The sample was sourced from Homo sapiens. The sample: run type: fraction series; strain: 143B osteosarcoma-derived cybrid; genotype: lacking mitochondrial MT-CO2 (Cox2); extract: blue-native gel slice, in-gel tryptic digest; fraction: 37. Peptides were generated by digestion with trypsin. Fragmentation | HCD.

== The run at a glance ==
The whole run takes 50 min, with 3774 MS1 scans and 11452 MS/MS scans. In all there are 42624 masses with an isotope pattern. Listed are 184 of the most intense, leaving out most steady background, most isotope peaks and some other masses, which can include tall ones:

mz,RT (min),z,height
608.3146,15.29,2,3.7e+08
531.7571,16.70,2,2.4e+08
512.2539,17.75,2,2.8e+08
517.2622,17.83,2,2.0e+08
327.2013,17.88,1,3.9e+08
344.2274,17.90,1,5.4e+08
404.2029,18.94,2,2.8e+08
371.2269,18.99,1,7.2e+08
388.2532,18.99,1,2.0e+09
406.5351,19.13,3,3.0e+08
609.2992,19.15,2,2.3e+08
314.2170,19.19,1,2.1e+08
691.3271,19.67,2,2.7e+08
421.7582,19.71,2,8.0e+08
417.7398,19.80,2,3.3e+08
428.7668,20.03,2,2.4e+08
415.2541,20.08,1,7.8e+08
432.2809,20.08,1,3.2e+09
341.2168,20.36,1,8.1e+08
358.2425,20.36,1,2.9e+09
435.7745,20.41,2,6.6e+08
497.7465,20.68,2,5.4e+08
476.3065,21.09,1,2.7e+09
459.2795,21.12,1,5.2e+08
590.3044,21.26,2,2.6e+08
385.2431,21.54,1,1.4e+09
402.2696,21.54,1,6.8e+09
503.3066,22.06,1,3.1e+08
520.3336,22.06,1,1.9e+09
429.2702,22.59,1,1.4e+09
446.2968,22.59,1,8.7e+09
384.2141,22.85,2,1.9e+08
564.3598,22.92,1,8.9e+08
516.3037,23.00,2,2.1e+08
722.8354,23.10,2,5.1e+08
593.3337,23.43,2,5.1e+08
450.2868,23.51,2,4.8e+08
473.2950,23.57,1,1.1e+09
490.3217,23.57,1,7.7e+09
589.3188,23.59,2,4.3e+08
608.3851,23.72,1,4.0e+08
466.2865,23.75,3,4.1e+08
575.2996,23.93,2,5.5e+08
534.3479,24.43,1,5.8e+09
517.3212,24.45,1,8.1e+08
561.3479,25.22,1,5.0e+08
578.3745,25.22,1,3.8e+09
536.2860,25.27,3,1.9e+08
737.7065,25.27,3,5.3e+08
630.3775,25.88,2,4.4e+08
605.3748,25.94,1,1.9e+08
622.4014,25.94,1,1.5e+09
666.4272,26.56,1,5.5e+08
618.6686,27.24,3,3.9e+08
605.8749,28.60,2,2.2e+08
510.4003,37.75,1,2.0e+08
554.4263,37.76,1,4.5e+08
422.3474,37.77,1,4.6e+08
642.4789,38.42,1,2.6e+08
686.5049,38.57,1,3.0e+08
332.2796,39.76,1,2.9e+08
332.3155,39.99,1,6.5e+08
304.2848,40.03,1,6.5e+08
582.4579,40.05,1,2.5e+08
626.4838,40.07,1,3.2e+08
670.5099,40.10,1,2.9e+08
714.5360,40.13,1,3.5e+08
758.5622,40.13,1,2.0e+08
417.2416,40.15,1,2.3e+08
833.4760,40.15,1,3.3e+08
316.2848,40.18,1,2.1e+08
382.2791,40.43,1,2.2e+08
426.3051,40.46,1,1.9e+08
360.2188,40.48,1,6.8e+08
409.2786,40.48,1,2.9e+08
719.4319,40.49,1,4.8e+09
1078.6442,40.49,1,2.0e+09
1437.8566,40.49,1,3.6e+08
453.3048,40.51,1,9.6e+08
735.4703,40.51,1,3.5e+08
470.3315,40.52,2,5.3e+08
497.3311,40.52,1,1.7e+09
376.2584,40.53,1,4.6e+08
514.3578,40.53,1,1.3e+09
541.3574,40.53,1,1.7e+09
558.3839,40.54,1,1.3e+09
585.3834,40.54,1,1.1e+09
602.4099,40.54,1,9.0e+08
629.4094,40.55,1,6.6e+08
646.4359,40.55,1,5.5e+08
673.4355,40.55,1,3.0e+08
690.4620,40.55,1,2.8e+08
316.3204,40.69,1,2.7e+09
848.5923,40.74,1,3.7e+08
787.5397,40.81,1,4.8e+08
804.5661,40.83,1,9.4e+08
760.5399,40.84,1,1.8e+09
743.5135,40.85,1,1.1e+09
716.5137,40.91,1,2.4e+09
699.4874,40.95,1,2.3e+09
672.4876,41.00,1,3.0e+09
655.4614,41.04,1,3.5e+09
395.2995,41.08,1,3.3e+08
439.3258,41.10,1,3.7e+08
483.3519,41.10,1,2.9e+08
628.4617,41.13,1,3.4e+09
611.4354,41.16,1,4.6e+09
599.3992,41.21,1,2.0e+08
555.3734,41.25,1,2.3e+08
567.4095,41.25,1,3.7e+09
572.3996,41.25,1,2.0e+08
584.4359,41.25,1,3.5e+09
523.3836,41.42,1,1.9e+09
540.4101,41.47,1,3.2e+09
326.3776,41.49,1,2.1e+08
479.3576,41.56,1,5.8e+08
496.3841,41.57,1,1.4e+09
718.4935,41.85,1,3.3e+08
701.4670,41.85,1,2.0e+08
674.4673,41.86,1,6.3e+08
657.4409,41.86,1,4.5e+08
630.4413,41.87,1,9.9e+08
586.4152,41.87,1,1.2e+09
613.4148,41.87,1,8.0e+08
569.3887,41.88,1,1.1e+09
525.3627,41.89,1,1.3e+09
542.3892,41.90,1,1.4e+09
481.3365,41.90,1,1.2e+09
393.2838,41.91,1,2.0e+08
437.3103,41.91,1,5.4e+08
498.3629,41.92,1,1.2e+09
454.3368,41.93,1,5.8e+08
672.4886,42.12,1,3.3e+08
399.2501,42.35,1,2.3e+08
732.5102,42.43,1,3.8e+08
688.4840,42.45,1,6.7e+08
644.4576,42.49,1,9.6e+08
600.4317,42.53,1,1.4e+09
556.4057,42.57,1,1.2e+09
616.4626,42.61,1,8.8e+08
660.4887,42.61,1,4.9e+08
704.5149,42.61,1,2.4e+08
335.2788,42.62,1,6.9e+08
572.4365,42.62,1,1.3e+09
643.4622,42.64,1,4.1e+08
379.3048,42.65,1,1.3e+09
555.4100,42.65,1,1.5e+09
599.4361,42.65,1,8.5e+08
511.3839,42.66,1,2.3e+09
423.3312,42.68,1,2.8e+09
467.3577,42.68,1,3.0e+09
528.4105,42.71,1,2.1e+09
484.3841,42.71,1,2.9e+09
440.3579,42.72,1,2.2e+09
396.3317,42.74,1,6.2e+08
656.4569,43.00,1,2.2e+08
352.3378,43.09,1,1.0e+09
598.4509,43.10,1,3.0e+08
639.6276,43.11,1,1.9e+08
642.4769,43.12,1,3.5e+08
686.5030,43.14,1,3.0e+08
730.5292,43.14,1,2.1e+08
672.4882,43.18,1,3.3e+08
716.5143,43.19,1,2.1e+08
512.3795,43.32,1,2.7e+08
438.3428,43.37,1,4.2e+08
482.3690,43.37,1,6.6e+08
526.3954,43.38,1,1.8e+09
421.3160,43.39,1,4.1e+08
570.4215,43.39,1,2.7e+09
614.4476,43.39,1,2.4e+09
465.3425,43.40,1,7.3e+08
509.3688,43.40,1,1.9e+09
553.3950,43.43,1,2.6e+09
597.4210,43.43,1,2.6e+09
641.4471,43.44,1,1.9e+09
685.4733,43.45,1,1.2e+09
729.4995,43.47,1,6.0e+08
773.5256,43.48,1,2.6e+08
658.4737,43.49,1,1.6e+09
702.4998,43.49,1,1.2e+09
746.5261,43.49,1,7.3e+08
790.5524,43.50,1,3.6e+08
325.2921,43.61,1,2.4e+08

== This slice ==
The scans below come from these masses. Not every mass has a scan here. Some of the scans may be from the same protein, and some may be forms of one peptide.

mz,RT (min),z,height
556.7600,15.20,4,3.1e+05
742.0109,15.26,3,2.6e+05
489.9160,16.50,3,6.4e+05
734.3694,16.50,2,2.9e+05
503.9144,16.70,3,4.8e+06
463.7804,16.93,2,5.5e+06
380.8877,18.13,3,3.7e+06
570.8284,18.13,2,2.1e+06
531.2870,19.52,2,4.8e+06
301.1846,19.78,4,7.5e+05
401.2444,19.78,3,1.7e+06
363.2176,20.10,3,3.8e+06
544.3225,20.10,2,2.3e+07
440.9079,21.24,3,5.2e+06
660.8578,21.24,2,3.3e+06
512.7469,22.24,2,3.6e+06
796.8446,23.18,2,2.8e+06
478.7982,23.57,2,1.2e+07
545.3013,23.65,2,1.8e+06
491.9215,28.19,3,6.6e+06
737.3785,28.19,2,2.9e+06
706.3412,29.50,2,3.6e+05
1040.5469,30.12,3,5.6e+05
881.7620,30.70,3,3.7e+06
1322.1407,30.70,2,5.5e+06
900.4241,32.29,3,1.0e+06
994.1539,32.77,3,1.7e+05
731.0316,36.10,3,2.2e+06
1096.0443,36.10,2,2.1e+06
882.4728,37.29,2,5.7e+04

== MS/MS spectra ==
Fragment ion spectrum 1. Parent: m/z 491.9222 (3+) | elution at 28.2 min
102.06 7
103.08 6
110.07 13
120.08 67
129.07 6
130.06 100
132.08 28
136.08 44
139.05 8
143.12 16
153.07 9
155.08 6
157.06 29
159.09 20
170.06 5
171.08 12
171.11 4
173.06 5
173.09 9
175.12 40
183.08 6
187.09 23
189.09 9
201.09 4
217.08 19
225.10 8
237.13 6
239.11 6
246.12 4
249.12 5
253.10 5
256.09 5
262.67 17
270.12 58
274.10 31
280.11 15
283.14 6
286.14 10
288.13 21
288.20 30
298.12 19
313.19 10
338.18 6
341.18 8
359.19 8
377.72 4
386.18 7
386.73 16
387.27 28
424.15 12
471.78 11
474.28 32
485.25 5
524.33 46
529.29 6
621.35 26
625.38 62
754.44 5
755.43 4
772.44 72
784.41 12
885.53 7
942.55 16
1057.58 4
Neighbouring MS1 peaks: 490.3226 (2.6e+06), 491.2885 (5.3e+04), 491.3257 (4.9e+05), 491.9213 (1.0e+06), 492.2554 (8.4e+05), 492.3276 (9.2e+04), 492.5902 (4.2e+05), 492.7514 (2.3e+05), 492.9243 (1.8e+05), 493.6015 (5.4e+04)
Ions assigned: 175.12 y1, 288.20 y2, 387.27 y3, 524.33 y4, 262.67 y4^2, 625.38 y5, 313.19 y5^2, 772.44 y6, 386.73 y6^2, 885.53 y7, 942.55 y8, 471.78 y8^2, 1057.58 y9, 529.29 y9^2, 377.72 y6-H2O^2, 298.12 b2-H2O, 102.06 a1, 288.13 a2, 143.12 internal-GL-CO, 171.11 internal-GL, 173.06 internal-DG, 189.09 internal-TD-CO, 217.08 internal-TD, 237.13 internal-HV, 239.11 internal-TH, 249.12 internal-FT, 256.09 internal-TDG-H2O, 274.10 internal-TDG, 286.14 internal-DGL, 338.18 internal-THV, 386.18 internal-FTH, 485.25 internal-FTHV, 110.07 Imm-H, 120.08 Imm-F, 159.09 Imm-W
Assignment: EWTDGLFTHVLR 99%

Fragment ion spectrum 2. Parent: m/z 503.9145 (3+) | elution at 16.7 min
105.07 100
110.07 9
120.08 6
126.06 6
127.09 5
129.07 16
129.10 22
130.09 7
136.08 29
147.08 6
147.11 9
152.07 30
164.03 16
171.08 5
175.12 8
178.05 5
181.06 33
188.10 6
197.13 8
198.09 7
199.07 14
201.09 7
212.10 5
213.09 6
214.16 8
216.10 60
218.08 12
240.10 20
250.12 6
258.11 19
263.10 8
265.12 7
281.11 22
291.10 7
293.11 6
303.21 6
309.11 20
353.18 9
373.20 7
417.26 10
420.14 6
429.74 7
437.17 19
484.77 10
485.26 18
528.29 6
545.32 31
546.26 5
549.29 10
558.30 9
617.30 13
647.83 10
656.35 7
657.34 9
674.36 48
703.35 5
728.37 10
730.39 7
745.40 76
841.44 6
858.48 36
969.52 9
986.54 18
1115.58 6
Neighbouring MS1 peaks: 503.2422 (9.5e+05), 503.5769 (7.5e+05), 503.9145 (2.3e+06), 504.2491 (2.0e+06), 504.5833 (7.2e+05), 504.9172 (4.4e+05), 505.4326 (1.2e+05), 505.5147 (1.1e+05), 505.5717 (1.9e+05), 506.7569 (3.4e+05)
Ions assigned: no assignments
Assignment: not identified

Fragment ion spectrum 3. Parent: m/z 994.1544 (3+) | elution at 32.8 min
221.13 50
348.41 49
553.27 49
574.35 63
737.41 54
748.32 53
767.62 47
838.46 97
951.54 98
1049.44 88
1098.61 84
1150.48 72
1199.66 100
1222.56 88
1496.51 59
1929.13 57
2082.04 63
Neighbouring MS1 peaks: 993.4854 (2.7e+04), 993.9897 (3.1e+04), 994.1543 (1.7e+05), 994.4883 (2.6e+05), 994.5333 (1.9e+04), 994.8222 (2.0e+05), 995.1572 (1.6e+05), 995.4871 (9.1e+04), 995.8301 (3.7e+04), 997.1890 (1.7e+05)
Ions assigned: 574.35 y5, 737.41 y6, 838.46 y7, 951.54 y8, 1098.61 y9, 1199.66 y10, 748.32 b6, 1049.44 b9, 1150.48 b10
Assignment: (pyro)-QELEQHSVDTASTSDAVTFITYVQSLK 90%

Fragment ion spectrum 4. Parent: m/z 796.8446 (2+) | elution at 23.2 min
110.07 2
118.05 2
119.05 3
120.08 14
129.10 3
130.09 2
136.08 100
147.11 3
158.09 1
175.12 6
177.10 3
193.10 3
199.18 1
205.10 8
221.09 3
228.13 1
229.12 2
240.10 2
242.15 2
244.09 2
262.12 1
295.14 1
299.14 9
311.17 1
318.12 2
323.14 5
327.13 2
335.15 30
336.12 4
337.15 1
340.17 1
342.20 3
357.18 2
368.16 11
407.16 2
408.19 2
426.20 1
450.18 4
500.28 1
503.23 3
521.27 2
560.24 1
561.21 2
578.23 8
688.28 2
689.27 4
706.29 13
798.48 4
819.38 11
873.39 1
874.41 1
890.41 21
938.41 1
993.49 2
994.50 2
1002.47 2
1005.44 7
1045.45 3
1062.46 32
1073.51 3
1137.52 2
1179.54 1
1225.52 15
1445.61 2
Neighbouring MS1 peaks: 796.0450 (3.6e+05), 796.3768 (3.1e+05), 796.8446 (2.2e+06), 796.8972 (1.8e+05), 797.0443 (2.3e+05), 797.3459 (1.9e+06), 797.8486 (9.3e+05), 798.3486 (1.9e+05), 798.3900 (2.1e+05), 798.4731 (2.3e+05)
Ions assigned: 175.12 y1, 335.15 y2, 450.18 y3, 578.23 y4, 706.29 y5, 819.38 y6, 890.41 y7, 1005.44 y8, 503.23 y8^2, 1062.46 y9, 1225.52 y10, 1445.61 y12, 205.10 b2, 368.16 b3, 158.09 y1-NH3, 318.12 y2-NH3, 561.21 y4-NH3, 688.28 y5-H2O, 689.27 y5-NH3, 873.39 y7-NH3, 177.10 a2, 340.17 a3, 193.10 internal-GY-CO, 221.09 internal-GY, 242.15 internal-LQ, 244.09 internal-QD, 299.14 internal-YY-CO, 327.13 internal-YY, 336.12 internal-YGD, 357.18 internal-GDAL, 407.16 internal-YGDA, 120.08 Imm-F, 136.08 Imm-Y
Assignment: FGYYGDALQQDC(cam)R 99%

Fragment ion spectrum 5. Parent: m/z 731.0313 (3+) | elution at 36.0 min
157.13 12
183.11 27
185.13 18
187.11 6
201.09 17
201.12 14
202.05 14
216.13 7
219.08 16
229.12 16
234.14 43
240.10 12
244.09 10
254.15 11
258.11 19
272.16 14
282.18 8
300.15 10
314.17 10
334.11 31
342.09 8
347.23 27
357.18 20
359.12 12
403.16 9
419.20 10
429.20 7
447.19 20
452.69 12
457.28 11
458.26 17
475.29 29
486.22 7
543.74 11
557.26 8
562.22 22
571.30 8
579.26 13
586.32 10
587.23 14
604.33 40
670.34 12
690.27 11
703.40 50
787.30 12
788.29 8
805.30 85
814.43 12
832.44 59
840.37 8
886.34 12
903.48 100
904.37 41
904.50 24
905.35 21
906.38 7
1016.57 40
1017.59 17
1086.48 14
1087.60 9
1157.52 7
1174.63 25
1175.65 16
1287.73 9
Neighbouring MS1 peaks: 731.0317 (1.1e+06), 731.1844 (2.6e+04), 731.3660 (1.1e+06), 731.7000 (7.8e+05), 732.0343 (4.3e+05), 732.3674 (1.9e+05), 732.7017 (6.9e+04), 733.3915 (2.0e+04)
Ions assigned: 234.14 y2, 347.23 y3, 475.29 y4, 604.33 y5, 703.40 y6, 832.44 y7, 903.48 y8, 1016.57 y9, 1087.60 y10, 1174.63 y11, 1287.73 y12, 219.08 b2, 334.11 b3, 447.19 b4, 562.22 b5, 690.27 b6, 805.30 b7, 904.37 b8, 216.13 y2-H2O, 457.28 y4-H2O, 458.26 y4-NH3, 586.32 y5-H2O, 814.43 y7-H2O, 787.30 b7-H2O, 840.37 b8-CH4SO, 1086.48 b10-H2O, 1157.52 b11-H2O, 419.20 a4, 157.13 internal-AL-CO, 183.11 internal-LS-H2O, 185.13 internal-AL, 201.09 internal-AE, 201.12 internal-LS, 229.12 internal-DL, 240.10 internal-EQ-H2O, 244.09 internal-DQ, 254.15 internal-LSA-H2O, 258.11 internal-EQ, 272.16 internal-LSA, 300.15 internal-AEV, 314.17 internal-LAE, 357.18 internal-LDQ, 359.12 internal-DQD, 429.20 internal-AEVE, 486.22 internal-EVEQ
Assignment: AM(ox)DLDQDVLSALAEVEQLSK 99%

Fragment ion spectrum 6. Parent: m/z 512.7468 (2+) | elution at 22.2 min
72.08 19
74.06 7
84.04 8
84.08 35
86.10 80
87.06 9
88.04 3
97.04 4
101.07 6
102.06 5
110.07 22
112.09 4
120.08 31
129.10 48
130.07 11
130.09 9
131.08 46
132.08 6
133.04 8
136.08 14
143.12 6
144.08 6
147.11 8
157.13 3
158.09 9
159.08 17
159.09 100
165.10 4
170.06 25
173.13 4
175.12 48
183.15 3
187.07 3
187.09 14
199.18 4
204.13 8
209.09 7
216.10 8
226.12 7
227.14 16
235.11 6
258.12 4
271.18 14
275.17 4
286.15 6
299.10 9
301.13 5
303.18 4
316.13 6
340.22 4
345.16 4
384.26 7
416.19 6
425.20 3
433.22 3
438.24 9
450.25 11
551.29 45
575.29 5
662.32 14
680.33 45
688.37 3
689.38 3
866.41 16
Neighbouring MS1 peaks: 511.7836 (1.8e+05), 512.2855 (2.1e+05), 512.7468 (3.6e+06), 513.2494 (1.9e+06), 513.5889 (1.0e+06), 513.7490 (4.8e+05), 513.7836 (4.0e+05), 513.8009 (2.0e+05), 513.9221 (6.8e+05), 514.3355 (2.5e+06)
Ions assigned: 175.12 y1, 303.18 y2, 450.25 y3, 551.29 y4, 680.33 y5, 866.41 y6, 159.08 b2, 345.16 b3, 158.09 y1-NH3, 286.15 y2-NH3, 433.22 y3-NH3, 662.32 y5-H2O, 425.20 y6-NH3^2, 131.08 a2, 258.12 internal-AW, 316.13 internal-WE, 74.06 Imm-T, 84.04 Imm-E-H2O, 101.07 Imm-Q, 102.06 Imm-E, 112.09 Imm-R-NH3, 120.08 Imm-F, 159.09 Imm-W
Assignment: SAWETFQR 99%

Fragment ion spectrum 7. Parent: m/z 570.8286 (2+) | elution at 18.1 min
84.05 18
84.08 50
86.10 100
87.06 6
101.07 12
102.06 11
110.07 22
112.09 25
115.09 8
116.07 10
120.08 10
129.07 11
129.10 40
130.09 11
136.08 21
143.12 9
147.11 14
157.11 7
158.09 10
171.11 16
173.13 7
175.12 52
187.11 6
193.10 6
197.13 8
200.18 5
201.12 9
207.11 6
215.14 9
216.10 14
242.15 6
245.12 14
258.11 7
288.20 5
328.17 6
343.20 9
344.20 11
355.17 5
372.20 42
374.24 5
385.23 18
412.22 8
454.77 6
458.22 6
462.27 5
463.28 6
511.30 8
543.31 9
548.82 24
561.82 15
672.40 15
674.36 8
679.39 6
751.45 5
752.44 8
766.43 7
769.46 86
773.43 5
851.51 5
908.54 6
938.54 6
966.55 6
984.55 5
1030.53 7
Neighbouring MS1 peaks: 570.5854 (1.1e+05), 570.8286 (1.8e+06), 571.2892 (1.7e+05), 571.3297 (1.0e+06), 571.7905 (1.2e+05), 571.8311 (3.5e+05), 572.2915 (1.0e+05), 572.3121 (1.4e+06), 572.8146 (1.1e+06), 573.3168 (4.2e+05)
Ions assigned: 175.12 y1, 462.27 y4, 672.40 y6, 769.46 y7, 385.23 y7^2, 463.28 y8^2, 216.10 b2, 372.20 b3, 679.39 b6, 766.43 b7, 157.11 y1-H2O, 158.09 y1-NH3, 245.12 y2-NH3, 751.45 y7-H2O, 752.44 y7-NH3, 908.54 y8-NH3, 454.77 y8-NH3^2, 511.30 y9-H2O^2, 355.17 b3-NH3, 344.20 a3, 561.82 precursor-H2O^2, 173.13 internal-LS-CO, 201.12 internal-LS, 86.10 Imm-L/I, 87.06 Imm-N, 112.09 Imm-R-NH3
Assignment: TNRPPLSLSR 99%

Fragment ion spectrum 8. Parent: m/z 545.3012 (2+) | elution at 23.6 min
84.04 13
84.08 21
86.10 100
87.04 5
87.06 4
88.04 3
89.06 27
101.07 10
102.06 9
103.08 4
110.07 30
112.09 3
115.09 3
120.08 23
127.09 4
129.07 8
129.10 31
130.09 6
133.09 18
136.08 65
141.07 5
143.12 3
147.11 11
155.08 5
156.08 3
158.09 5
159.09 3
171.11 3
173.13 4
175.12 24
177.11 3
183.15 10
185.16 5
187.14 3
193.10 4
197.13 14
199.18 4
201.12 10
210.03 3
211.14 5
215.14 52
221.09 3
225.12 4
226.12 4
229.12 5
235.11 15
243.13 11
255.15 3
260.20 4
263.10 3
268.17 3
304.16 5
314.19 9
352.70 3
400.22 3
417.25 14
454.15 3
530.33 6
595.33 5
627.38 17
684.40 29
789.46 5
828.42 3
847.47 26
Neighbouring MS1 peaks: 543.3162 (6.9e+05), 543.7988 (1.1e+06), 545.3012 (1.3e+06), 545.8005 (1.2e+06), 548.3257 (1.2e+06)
Ions assigned: 175.12 y1, 304.16 y2, 417.25 y3, 530.33 y4, 627.38 y5, 314.19 y5^2, 684.40 y6, 847.47 y7, 243.13 b2, 158.09 y1-NH3, 400.22 y3-NH3, 225.12 b2-H2O, 102.06 a1, 215.14 a2, 127.09 internal-GP-CO, 155.08 internal-GP, 183.15 internal-PI-CO, 193.10 internal-YG-CO, 211.14 internal-PI, 221.09 internal-YG, 268.17 internal-GPI, 84.04 Imm-E-H2O, 86.10 Imm-L/I, 112.09 Imm-R-NH3, 136.08 Imm-Y
Assignment: EIYGPILER 99%

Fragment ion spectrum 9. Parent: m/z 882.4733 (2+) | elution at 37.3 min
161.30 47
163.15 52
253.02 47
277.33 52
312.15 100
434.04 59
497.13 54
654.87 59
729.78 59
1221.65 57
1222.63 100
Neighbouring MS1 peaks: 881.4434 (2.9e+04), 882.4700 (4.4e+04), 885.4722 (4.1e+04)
Ions assigned: no assignments
Assignment: no peptide assigned

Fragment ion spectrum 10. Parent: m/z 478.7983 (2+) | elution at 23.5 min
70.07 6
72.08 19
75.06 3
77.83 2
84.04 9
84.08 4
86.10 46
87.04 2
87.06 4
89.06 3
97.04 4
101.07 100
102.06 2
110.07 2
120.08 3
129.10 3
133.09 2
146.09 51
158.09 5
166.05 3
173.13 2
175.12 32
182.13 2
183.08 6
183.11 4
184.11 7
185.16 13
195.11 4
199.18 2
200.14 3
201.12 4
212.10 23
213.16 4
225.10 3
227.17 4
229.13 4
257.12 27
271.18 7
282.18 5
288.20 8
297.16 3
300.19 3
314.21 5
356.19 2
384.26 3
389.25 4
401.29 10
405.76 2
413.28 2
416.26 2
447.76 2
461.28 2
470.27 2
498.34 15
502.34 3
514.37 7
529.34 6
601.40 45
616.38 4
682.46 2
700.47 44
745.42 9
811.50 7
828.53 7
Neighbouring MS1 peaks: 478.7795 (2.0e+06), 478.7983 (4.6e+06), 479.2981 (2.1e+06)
Ions assigned: 175.12 y1, 288.20 y2, 401.29 y3, 529.34 y4, 201.12 b2, 314.21 b3, 158.09 y1-NH3, 271.18 y2-NH3, 384.26 y3-NH3, 183.11 b2-H2O, 173.13 a2, 356.19 internal-LNQ, 72.08 Imm-V, 84.04 Imm-Q-NH3, 86.10 Imm-L/I, 87.06 Imm-N, 101.07 Imm-Q
Assignment: TVLNQILR 85%

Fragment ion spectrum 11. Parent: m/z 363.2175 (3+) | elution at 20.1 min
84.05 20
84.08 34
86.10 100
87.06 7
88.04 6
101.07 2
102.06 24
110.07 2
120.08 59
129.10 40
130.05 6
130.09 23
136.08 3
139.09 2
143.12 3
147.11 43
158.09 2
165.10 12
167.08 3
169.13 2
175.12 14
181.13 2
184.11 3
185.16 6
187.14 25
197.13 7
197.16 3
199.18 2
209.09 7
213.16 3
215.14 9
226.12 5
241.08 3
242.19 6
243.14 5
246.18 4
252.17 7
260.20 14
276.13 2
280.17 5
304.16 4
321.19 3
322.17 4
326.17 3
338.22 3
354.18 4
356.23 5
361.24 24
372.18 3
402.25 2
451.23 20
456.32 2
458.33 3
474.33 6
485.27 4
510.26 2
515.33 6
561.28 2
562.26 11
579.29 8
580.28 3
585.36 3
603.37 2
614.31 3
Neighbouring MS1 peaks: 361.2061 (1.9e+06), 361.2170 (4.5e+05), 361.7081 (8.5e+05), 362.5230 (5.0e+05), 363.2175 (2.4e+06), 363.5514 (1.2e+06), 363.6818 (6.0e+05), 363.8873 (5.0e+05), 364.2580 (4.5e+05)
Ions assigned: 147.11 y1, 260.20 y2, 361.24 y3, 181.13 y3^2, 474.33 y4, 614.31 b6, 129.10 y1-H2O, 130.09 y1-NH3, 242.19 y2-H2O, 456.32 y4-H2O, 84.08 Imm-K-NH3, 86.10 Imm-L/I, 88.04 Imm-D
Assignment: SSKDVPLTIK 90%

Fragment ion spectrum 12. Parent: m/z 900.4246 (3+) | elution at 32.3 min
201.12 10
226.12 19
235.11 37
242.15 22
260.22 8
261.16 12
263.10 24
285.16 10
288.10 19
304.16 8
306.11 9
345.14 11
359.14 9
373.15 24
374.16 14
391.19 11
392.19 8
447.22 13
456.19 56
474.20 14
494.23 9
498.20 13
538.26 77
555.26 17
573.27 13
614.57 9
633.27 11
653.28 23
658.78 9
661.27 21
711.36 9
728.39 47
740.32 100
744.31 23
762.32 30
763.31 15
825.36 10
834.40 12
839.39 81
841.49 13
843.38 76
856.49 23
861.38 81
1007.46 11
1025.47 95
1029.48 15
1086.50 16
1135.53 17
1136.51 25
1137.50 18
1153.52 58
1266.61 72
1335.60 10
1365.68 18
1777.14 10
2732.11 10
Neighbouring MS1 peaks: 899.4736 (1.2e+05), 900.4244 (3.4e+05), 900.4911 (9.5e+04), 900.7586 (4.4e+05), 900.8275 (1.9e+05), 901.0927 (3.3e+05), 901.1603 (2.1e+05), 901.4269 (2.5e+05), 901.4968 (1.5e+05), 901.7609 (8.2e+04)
Ions assigned: 304.16 y2, 391.19 y3, 538.26 y4, 653.28 y5, 740.32 y6, 839.39 y7, 1025.47 y8, 1153.52 y9, 1266.61 y10, 1365.68 y11, 498.20 b4, 661.27 b5, 762.32 b6, 861.38 b7, 1029.48 b9, 1086.50 b10, 374.16 y3-NH3, 1007.46 y8-H2O, 1136.51 y9-NH3, 744.31 b6-H2O, 843.38 b7-H2O, 658.78 b12-H2O^2, 633.27 a5, 201.12 internal-TV, 226.12 internal-PAG, 235.11 internal-FS, 242.15 internal-IQ, 263.10 internal-DF, 288.10 internal-GM(ox)T-H2O, 306.11 internal-GM(ox)T, 373.15 internal-PAGM(ox), 474.20 internal-PAGM(ox)T, 573.27 internal-PAGM(ox)TV
Assignment: SWSHYTVPAGM(ox)TVIQWVSDFSER 99%

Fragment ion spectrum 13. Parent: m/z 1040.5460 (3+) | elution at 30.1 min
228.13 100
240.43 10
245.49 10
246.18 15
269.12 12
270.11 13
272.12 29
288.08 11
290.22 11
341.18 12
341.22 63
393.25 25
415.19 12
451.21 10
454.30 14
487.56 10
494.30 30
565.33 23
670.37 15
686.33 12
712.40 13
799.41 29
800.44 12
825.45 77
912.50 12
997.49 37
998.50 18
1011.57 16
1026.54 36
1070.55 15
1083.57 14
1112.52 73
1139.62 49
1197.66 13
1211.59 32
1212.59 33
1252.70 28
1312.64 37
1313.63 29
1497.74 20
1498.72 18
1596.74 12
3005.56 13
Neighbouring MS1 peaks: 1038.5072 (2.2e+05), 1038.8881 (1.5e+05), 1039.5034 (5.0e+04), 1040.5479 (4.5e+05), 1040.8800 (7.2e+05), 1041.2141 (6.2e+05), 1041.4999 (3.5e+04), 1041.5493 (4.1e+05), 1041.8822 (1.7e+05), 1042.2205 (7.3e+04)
Ions assigned: 246.18 y2, 393.25 y3, 494.30 y4, 565.33 y5, 825.45 y7, 997.49 y8, 1112.52 y9, 1211.59 y10, 1312.64 y11, 3005.56 y27, 228.13 b2, 341.22 b3, 454.30 b4, 1026.54 b9, 1139.62 b10, 1252.70 b11, 270.11 internal-D(cam)P, 272.12 internal-VGD, 288.08 internal-DD(cam), 1212.59 y10 13C
Assignment: NIILEEGKEILVGDVGQTVDD(cam)PYATFVK 70%

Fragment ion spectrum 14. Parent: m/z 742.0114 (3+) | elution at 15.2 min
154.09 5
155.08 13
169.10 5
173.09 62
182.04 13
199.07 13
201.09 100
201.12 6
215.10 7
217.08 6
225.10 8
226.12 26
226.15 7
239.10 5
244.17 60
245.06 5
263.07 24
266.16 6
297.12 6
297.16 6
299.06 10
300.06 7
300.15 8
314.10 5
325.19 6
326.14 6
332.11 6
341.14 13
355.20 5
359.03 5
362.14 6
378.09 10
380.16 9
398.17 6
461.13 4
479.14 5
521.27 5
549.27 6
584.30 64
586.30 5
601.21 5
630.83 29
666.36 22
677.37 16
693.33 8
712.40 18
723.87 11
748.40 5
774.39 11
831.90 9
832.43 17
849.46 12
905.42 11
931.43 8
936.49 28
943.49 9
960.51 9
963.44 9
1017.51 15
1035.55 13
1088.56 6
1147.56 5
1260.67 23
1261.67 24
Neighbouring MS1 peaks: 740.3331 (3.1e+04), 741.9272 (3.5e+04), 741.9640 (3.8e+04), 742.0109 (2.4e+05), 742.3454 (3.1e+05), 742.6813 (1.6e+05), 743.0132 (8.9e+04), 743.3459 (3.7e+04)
Ions assigned: 244.17 y2, 584.30 y6, 712.40 y7, 849.46 y8, 936.49 y9, 1035.55 y10, 1260.67 y12, 630.83 y12^2, 666.36 y13^2, 723.87 y14^2, 774.39 y15^2, 831.90 y16^2, 905.42 y17^2, 201.09 b2, 300.15 b3, 226.15 y2-H2O, 355.20 y3-H2O, 832.43 y8-NH3, 173.09 a2, 155.08 internal-PG, 169.10 internal-AP, 199.07 internal-DT-H2O, 215.10 internal-VD, 217.08 internal-DT, 225.10 internal-SH, 226.12 internal-PQ, 263.07 internal-DM(ox), 266.16 internal-HK, 297.16 internal-APQ, 314.10 internal-DTD-H2O, 325.19 internal-PQV, 332.11 internal-DTD, 341.14 internal-PGGE, 362.14 internal-VDM(ox), 378.09 internal-DM(ox)D, 479.14 internal-DM(ox)DT, 549.27 internal-PQVSH, 677.37 internal-PQVSHK, 1261.67 y12 13C
Assignment: AEVDM(ox)DTDAPQVSHKPGGEPK 99%

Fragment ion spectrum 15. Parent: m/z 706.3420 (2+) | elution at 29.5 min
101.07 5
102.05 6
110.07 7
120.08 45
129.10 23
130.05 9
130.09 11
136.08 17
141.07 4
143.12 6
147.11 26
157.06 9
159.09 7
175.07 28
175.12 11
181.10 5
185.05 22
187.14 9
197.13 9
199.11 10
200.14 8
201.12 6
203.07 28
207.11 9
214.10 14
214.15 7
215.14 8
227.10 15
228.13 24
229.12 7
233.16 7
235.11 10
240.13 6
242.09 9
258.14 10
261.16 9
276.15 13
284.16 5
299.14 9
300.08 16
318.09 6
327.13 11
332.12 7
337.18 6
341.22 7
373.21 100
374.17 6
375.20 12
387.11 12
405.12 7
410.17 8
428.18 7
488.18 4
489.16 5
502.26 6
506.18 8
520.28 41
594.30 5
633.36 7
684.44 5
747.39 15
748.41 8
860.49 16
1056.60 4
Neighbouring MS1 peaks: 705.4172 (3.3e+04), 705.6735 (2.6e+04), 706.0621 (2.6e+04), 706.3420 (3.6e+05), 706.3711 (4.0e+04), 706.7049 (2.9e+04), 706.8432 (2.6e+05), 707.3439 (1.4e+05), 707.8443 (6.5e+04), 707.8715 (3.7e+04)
Ions assigned: 147.11 y1, 276.15 y2, 373.21 y3, 520.28 y4, 633.36 y5, 747.39 y6, 860.49 y7, 203.07 b2, 318.09 b3, 405.12 b4, 129.10 y1-H2O, 130.09 y1-NH3, 258.14 y2-H2O, 502.26 y4-H2O, 185.05 b2-H2O, 300.08 b3-H2O, 387.11 b4-H2O, 175.07 a2, 199.11 internal-PE-CO, 200.14 internal-LN-CO, 207.11 internal-SF-CO, 227.10 internal-PE, 228.13 internal-LN, 233.16 internal-FL-CO, 235.11 internal-SF, 261.16 internal-FL, 341.22 internal-LNI, 374.17 internal-FPE, 375.20 internal-FLN, 102.05 Imm-E, 120.08 Imm-F
Assignment: DSDSFLNIFPEK 99%

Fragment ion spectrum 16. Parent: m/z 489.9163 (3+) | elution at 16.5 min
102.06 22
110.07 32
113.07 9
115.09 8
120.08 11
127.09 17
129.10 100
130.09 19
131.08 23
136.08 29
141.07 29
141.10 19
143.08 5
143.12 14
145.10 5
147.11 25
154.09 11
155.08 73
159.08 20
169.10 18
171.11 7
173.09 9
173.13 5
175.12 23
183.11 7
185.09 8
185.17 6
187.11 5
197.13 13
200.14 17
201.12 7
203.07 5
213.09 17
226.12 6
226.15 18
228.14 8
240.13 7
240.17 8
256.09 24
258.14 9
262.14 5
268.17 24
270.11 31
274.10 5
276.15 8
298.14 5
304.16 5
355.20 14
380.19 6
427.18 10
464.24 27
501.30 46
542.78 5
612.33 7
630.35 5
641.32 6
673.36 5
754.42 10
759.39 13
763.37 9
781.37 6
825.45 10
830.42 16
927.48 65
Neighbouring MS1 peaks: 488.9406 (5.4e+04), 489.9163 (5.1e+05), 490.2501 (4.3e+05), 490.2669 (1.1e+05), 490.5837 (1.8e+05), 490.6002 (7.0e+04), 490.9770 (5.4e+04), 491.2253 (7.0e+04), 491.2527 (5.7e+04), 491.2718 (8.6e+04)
Ions assigned: 147.11 y1, 276.15 y2, 501.30 y4, 630.35 y5, 759.39 y6, 830.42 y7, 927.48 y8, 464.24 y8^2, 159.08 b2, 274.10 b3, 129.10 y1-H2O, 130.09 y1-NH3, 258.14 y2-H2O, 612.33 y5-H2O, 141.07 b2-H2O, 256.09 b3-H2O, 131.08 a2, 268.17 internal-PGL, 270.11 internal-DPG, 298.14 internal-PAE, 355.20 internal-EPK, 427.18 internal-PAEE, 102.06 Imm-E
Assignment: ASDPGLPAEEPKEK 99%

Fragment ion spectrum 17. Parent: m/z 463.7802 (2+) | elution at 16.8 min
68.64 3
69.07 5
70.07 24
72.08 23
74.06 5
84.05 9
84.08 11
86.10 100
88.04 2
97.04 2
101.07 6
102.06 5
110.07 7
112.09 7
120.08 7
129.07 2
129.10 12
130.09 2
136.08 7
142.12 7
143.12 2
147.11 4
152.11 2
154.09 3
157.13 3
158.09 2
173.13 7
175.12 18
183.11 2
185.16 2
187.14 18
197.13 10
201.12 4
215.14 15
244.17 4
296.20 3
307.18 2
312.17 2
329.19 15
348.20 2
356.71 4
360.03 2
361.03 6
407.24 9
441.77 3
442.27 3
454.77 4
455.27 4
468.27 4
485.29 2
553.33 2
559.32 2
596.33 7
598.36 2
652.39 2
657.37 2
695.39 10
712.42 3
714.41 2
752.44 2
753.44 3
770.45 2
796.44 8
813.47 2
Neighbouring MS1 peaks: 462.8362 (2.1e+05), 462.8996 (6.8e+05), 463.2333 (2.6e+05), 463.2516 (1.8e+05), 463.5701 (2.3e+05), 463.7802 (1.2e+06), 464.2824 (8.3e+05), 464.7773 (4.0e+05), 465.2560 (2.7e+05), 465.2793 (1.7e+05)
Ions assigned: 175.12 y1, 329.19 y3, 485.29 y4, 307.18 y5^2, 712.42 y6, 356.71 y6^2, 813.47 y7, 407.24 y7^2, 215.14 b2, 442.27 b4, 598.36 b5, 752.44 b7, 158.09 y1-NH3, 312.17 y3-NH3, 468.27 y4-NH3, 596.33 y5-NH3, 695.39 y6-NH3, 348.20 y6-NH3^2, 796.44 y7-NH3, 197.13 b2-H2O, 296.20 b3-H2O, 187.14 a2, 454.77 precursor-H2O^2, 455.27 precursor-NH3^2, 173.13 internal-TV-CO, 183.11 internal-TV-H2O, 201.12 internal-TV, 70.07 Imm-P, 72.08 Imm-V, 74.06 Imm-T, 84.05 Imm-Q-NH3, 86.10 Imm-L/I, 101.07 Imm-Q, 112.09 Imm-R-NH3
Assignment: ITVQRPGR 99%

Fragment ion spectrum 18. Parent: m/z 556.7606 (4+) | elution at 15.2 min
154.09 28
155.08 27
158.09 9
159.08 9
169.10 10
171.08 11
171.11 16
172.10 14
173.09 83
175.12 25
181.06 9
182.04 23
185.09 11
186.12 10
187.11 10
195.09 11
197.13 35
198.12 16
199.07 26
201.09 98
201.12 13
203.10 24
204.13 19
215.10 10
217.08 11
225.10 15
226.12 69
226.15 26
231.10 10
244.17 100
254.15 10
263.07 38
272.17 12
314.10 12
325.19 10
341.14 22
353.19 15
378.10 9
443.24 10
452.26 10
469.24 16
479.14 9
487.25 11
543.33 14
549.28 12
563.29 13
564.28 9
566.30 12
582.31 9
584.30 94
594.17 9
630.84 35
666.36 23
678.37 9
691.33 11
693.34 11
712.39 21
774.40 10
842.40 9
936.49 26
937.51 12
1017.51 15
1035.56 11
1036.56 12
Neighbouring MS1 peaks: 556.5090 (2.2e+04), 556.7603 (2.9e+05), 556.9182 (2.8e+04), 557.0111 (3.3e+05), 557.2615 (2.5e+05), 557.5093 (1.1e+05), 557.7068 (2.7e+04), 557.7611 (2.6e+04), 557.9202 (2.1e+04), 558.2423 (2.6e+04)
The same neutral mass as scan 14, at another charge and at about the same time. Shared peaks include scan 14's y2, y6, y7, y9, y10, y12^2, y13^2 and y15^2.
Ions assigned: 244.17 y2, 187.11 y3^2, 487.25 y5, 584.30 y6, 712.39 y7, 936.49 y9, 1035.56 y10, 582.31 y11^2, 630.84 y12^2, 666.36 y13^2, 774.40 y15^2, 201.09 b2, 226.15 y2-H2O, 469.24 y5-H2O, 566.30 y6-H2O, 173.09 a2, 155.08 internal-PG, 169.10 internal-AP, 198.12 internal-PQ-CO, 199.07 internal-DT-H2O, 215.10 internal-VD, 217.08 internal-DT, 225.10 internal-SH, 226.12 internal-PQ, 263.07 internal-DM(ox), 325.19 internal-PQV, 341.14 internal-PGGE, 353.19 internal-SHK, 378.10 internal-DM(ox)D, 452.26 internal-VSHK, 479.14 internal-DM(ox)DT, 549.28 internal-PQVSH, 1036.56 y10 13C
Assignment: AEVDM(ox)DTDAPQVSHKPGGEPK 99%

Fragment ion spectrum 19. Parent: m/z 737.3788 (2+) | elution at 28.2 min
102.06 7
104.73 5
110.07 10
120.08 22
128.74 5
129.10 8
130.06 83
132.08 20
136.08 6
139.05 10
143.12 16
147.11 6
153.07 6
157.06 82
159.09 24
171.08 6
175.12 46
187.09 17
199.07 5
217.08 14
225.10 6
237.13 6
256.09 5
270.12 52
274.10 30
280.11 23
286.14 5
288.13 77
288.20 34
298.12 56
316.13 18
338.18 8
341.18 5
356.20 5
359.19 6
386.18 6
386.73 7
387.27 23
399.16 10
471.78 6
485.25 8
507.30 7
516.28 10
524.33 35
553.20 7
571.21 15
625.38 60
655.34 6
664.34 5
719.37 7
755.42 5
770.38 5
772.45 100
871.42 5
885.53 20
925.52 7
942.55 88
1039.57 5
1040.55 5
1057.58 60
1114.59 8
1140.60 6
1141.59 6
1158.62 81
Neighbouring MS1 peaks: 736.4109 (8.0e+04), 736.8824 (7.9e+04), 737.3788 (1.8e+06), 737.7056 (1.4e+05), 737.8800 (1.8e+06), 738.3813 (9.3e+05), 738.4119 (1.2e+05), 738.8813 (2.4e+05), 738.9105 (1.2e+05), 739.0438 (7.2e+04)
Same neutral mass as scan 1, in a different charge state and at about the same time. The peaks in common include scan 1's y4, y5, y6, y6^2, y7, y8, y8^2 and y9.
Ions assigned: 175.12 y1, 288.20 y2, 387.27 y3, 524.33 y4, 625.38 y5, 772.45 y6, 386.73 y6^2, 885.53 y7, 942.55 y8, 471.78 y8^2, 1057.58 y9, 1158.62 y10, 316.13 b2, 507.30 y4-NH3, 755.42 y6-NH3, 925.52 y8-NH3, 1039.57 y9-H2O, 1040.55 y9-NH3, 1141.59 y10-NH3, 664.34 y11-NH3^2, 298.12 b2-H2O, 399.16 b3-H2O, 571.21 b5-H2O, 102.06 a1, 288.13 a2, 199.07 internal-TD-H2O, 217.08 internal-TD, 237.13 internal-HV, 256.09 internal-TDG-H2O, 274.10 internal-TDG, 286.14 internal-DGL, 338.18 internal-THV, 386.18 internal-FTH, 485.25 internal-FTHV, 110.07 Imm-H, 120.08 Imm-F, 159.09 Imm-W
Assignment: EWTDGLFTHVLR 99%

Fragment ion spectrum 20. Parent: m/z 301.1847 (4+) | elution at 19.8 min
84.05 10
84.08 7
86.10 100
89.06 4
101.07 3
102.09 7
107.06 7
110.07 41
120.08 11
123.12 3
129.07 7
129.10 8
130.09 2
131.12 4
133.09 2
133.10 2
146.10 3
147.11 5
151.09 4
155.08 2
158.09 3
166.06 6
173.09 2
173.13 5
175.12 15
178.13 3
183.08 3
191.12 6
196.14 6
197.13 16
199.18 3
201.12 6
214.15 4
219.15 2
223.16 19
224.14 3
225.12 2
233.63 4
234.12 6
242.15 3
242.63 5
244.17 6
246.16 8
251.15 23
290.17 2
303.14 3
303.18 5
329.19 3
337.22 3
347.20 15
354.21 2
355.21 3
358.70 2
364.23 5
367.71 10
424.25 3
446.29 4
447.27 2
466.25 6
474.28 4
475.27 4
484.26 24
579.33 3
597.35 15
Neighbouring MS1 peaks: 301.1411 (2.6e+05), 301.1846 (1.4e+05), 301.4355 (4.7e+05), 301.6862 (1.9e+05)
Ions assigned: 175.12 y1, 246.16 y2, 347.20 y3, 484.26 y4, 242.63 y4^2, 597.35 y5, 367.71 y6^2, 424.25 y7^2, 242.15 b2, 158.09 y1-NH3, 329.19 y3-H2O, 466.25 y4-H2O, 233.63 y4-H2O^2, 234.12 y4-NH3^2, 579.33 y5-H2O, 290.17 y5-H2O^2, 358.70 y6-H2O^2, 224.14 b2-H2O, 225.12 b2-NH3, 337.22 b3-H2O, 214.15 a2, 155.08 internal-TA-H2O, 173.09 internal-TA, 223.16 internal-LH-CO, 251.15 internal-LH, 364.23 internal-ILH, 84.05 Imm-Q-NH3, 86.10 Imm-L/I, 101.07 Imm-Q, 110.07 Imm-H
Assignment: LQILHIHTAR 99%

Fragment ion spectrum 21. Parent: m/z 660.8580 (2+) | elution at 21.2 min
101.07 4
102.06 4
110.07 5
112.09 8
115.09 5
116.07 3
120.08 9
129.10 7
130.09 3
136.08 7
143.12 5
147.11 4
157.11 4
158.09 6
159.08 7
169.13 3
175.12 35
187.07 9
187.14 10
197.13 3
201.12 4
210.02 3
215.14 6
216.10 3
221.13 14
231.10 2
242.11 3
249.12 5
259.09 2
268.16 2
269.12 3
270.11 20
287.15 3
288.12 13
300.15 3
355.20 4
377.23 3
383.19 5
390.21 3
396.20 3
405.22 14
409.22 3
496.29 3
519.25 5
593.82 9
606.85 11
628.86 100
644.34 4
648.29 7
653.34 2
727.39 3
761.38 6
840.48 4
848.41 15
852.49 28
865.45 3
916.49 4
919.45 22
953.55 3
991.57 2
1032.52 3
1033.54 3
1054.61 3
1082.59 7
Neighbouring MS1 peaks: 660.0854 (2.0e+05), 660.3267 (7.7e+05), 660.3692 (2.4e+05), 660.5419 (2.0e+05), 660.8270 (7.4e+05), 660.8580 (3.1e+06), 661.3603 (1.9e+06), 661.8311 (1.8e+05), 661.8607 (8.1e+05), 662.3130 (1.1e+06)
Ions assigned: 175.12 y1, 916.49 y8, 249.12 b2, 405.22 b3, 396.20 b7^2, 157.11 y1-H2O, 158.09 y1-NH3, 852.49 y8-CH4SO, 727.39 b7-CH4SO, 953.55 b9-CH4SO, 1082.59 b10-CH4SO, 221.13 a2, 377.23 a3, 628.86 precursor-CH4SO^2, 102.06 Imm-E, 112.09 Imm-R-NH3, 120.08 Imm-F
Assignment: TFRPAAM(ox)LIER 99%
Another precursor seems to contribute: DATIASLEETNR (2+), giving 187.07 b2, 288.12 b3, 390.21 y3, 519.25 y4, 648.29 y5, 761.38 y6, 848.41 y7, 919.45 y8, 1032.52 y9

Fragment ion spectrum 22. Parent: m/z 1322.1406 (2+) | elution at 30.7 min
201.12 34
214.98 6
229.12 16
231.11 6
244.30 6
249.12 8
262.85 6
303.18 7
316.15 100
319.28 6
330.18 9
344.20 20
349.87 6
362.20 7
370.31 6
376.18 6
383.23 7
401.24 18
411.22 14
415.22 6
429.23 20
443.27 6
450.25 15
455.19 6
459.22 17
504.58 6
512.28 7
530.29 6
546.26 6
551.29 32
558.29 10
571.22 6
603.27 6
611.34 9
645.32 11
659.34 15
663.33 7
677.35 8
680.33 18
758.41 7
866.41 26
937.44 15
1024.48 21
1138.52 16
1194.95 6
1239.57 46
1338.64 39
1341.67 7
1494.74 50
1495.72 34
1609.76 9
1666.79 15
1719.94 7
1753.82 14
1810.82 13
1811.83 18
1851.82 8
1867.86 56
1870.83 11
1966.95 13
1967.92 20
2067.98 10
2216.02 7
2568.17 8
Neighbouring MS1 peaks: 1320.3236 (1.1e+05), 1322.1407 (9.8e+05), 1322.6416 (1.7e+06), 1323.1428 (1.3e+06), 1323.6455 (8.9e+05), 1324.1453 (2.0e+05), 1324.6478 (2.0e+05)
Against scan 6, this peptide measures about 1618.79 Da heavier. Shared peaks include scan 6's y2, y3, y4, y5 and y6.
Ions assigned: 303.18 y2, 450.25 y3, 551.29 y4, 680.33 y5, 866.41 y6, 937.44 y7, 1024.48 y8, 1138.52 y9, 1239.57 y10, 1338.64 y11, 1494.74 y13, 1609.76 y14, 1666.79 y15, 1753.82 y16, 1810.82 y17, 1867.86 y18, 1966.95 y19, 2067.98 y20, 201.12 b2, 316.15 b3, 429.23 b4, 677.35 b6, 411.22 b4-H2O, 558.29 b5-H2O, 659.34 b6-H2O, 758.41 b7-H2O, 401.24 a4, 229.12 internal-LD, 231.11 internal-FT-H2O, 249.12 internal-FT, 344.20 internal-IFT-H2O, 362.20 internal-IFT, 1811.83 y17 13C
Assignment: SLDIFTVGGSGDGVVTNSAWETFQR 99%

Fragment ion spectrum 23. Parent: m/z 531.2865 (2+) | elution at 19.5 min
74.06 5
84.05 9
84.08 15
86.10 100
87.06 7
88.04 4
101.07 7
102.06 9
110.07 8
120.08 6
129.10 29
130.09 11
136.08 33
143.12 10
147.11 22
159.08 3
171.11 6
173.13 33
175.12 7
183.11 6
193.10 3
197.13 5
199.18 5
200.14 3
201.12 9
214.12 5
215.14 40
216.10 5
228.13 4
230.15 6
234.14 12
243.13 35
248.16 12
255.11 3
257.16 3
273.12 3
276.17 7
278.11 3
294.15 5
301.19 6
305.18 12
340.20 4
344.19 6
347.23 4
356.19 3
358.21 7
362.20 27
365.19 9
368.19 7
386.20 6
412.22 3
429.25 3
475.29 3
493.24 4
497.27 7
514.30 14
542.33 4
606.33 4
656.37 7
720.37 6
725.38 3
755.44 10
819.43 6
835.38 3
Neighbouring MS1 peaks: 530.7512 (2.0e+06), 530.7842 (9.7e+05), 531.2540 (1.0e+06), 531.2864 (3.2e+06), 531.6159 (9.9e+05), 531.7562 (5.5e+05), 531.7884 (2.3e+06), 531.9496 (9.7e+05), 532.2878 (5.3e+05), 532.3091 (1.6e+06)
Ions assigned: 147.11 y1, 294.15 y2, 365.19 y3, 493.24 y4, 606.33 y5, 720.37 y6, 819.43 y7, 243.13 b2, 129.10 y1-H2O, 130.09 y1-NH3, 230.15 y2-CH4SO, 301.19 y3-CH4SO, 429.25 y4-CH4SO, 542.33 y5-CH4SO, 656.37 y6-CH4SO, 755.44 y7-CH4SO, 215.14 a2, 356.19 internal-NLQ, 84.05 Imm-E-H2O, 84.08 Imm-K-NH3, 86.10 Imm-L/I, 87.06 Imm-N, 101.07 Imm-Q, 102.06 Imm-E
Assignment: LEVNLQAM(ox)K 99%

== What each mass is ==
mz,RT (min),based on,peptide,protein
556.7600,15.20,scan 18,AEVDM(ox)DTDAPQVSHKPGGEPK,DYNC1H1
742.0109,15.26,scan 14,AEVDM(ox)DTDAPQVSHKPGGEPK,DYNC1H1
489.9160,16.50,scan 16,ASDPGLPAEEPKEK,CAD
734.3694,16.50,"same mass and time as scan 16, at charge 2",ASDPGLPAEEPKEK,CAD
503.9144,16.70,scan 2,unassigned,-
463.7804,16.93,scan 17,ITVQRPGR,LAMB1
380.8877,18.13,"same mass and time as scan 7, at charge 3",TNRPPLSLSR,RPL18
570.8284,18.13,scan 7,TNRPPLSLSR,RPL18
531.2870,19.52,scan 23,LEVNLQAM(ox)K,MYH9
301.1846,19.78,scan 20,LQILHIHTAR,NSF
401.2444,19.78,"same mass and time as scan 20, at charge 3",LQILHIHTAR,NSF
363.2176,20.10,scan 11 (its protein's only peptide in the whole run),SSKDVPLTIK,GBA1 (rests on one peptide)
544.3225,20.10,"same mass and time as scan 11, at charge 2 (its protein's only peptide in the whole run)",SSKDVPLTIK,GBA1 (rests on one peptide)
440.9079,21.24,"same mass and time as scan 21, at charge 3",TFRPAAM(ox)LIER,LAMB1
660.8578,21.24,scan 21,TFRPAAM(ox)LIER,LAMB1
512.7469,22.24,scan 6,SAWETFQR,LAMB1
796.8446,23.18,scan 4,FGYYGDALQQDC(cam)R,LAMB1
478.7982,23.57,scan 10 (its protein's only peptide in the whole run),TVLNQILR,HUWE1 (rests on one peptide)
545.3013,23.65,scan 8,EIYGPILER,AASS
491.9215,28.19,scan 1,EWTDGLFTHVLR,DYNC1H1
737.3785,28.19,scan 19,EWTDGLFTHVLR,DYNC1H1
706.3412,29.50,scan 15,DSDSFLNIFPEK,MACF1
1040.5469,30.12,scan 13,NIILEEGKEILVGDVGQTVDD(cam)PYATFVK (uncertain),"CFL1, if the peptide is right"
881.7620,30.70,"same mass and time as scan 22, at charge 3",SLDIFTVGGSGDGVVTNSAWETFQR,LAMB1
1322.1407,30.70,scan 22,SLDIFTVGGSGDGVVTNSAWETFQR,LAMB1
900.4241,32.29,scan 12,SWSHYTVPAGM(ox)TVIQWVSDFSER,DYNC1H1
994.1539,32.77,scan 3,(pyro)-QELEQHSVDTASTSDAVTFITYVQSLK,DYNC1H1
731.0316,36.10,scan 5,AM(ox)DLDQDVLSALAEVEQLSK,LAMB1
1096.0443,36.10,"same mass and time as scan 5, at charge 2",AM(ox)DLDQDVLSALAEVEQLSK,LAMB1
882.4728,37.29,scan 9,unassigned,-

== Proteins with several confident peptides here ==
- Scans 1, 3, 12, 14, 18 and 19: 4 peptides of Cytoplasmic dynein 1 heavy chain 1 (DYNC1H1, Q14204). These scans cover residues 934-954, 1151-1177, 2274-2285 and 4463-4485 of its 4646 residues.
- Scans 4, 5, 6, 17, 21 and 22: 6 peptides of Laminin subunit beta-1 (LAMB1, P07942). These scans cover residues 142-152, 629-636, 712-736, 1014-1026 and 1444-1463 of its 1786 residues.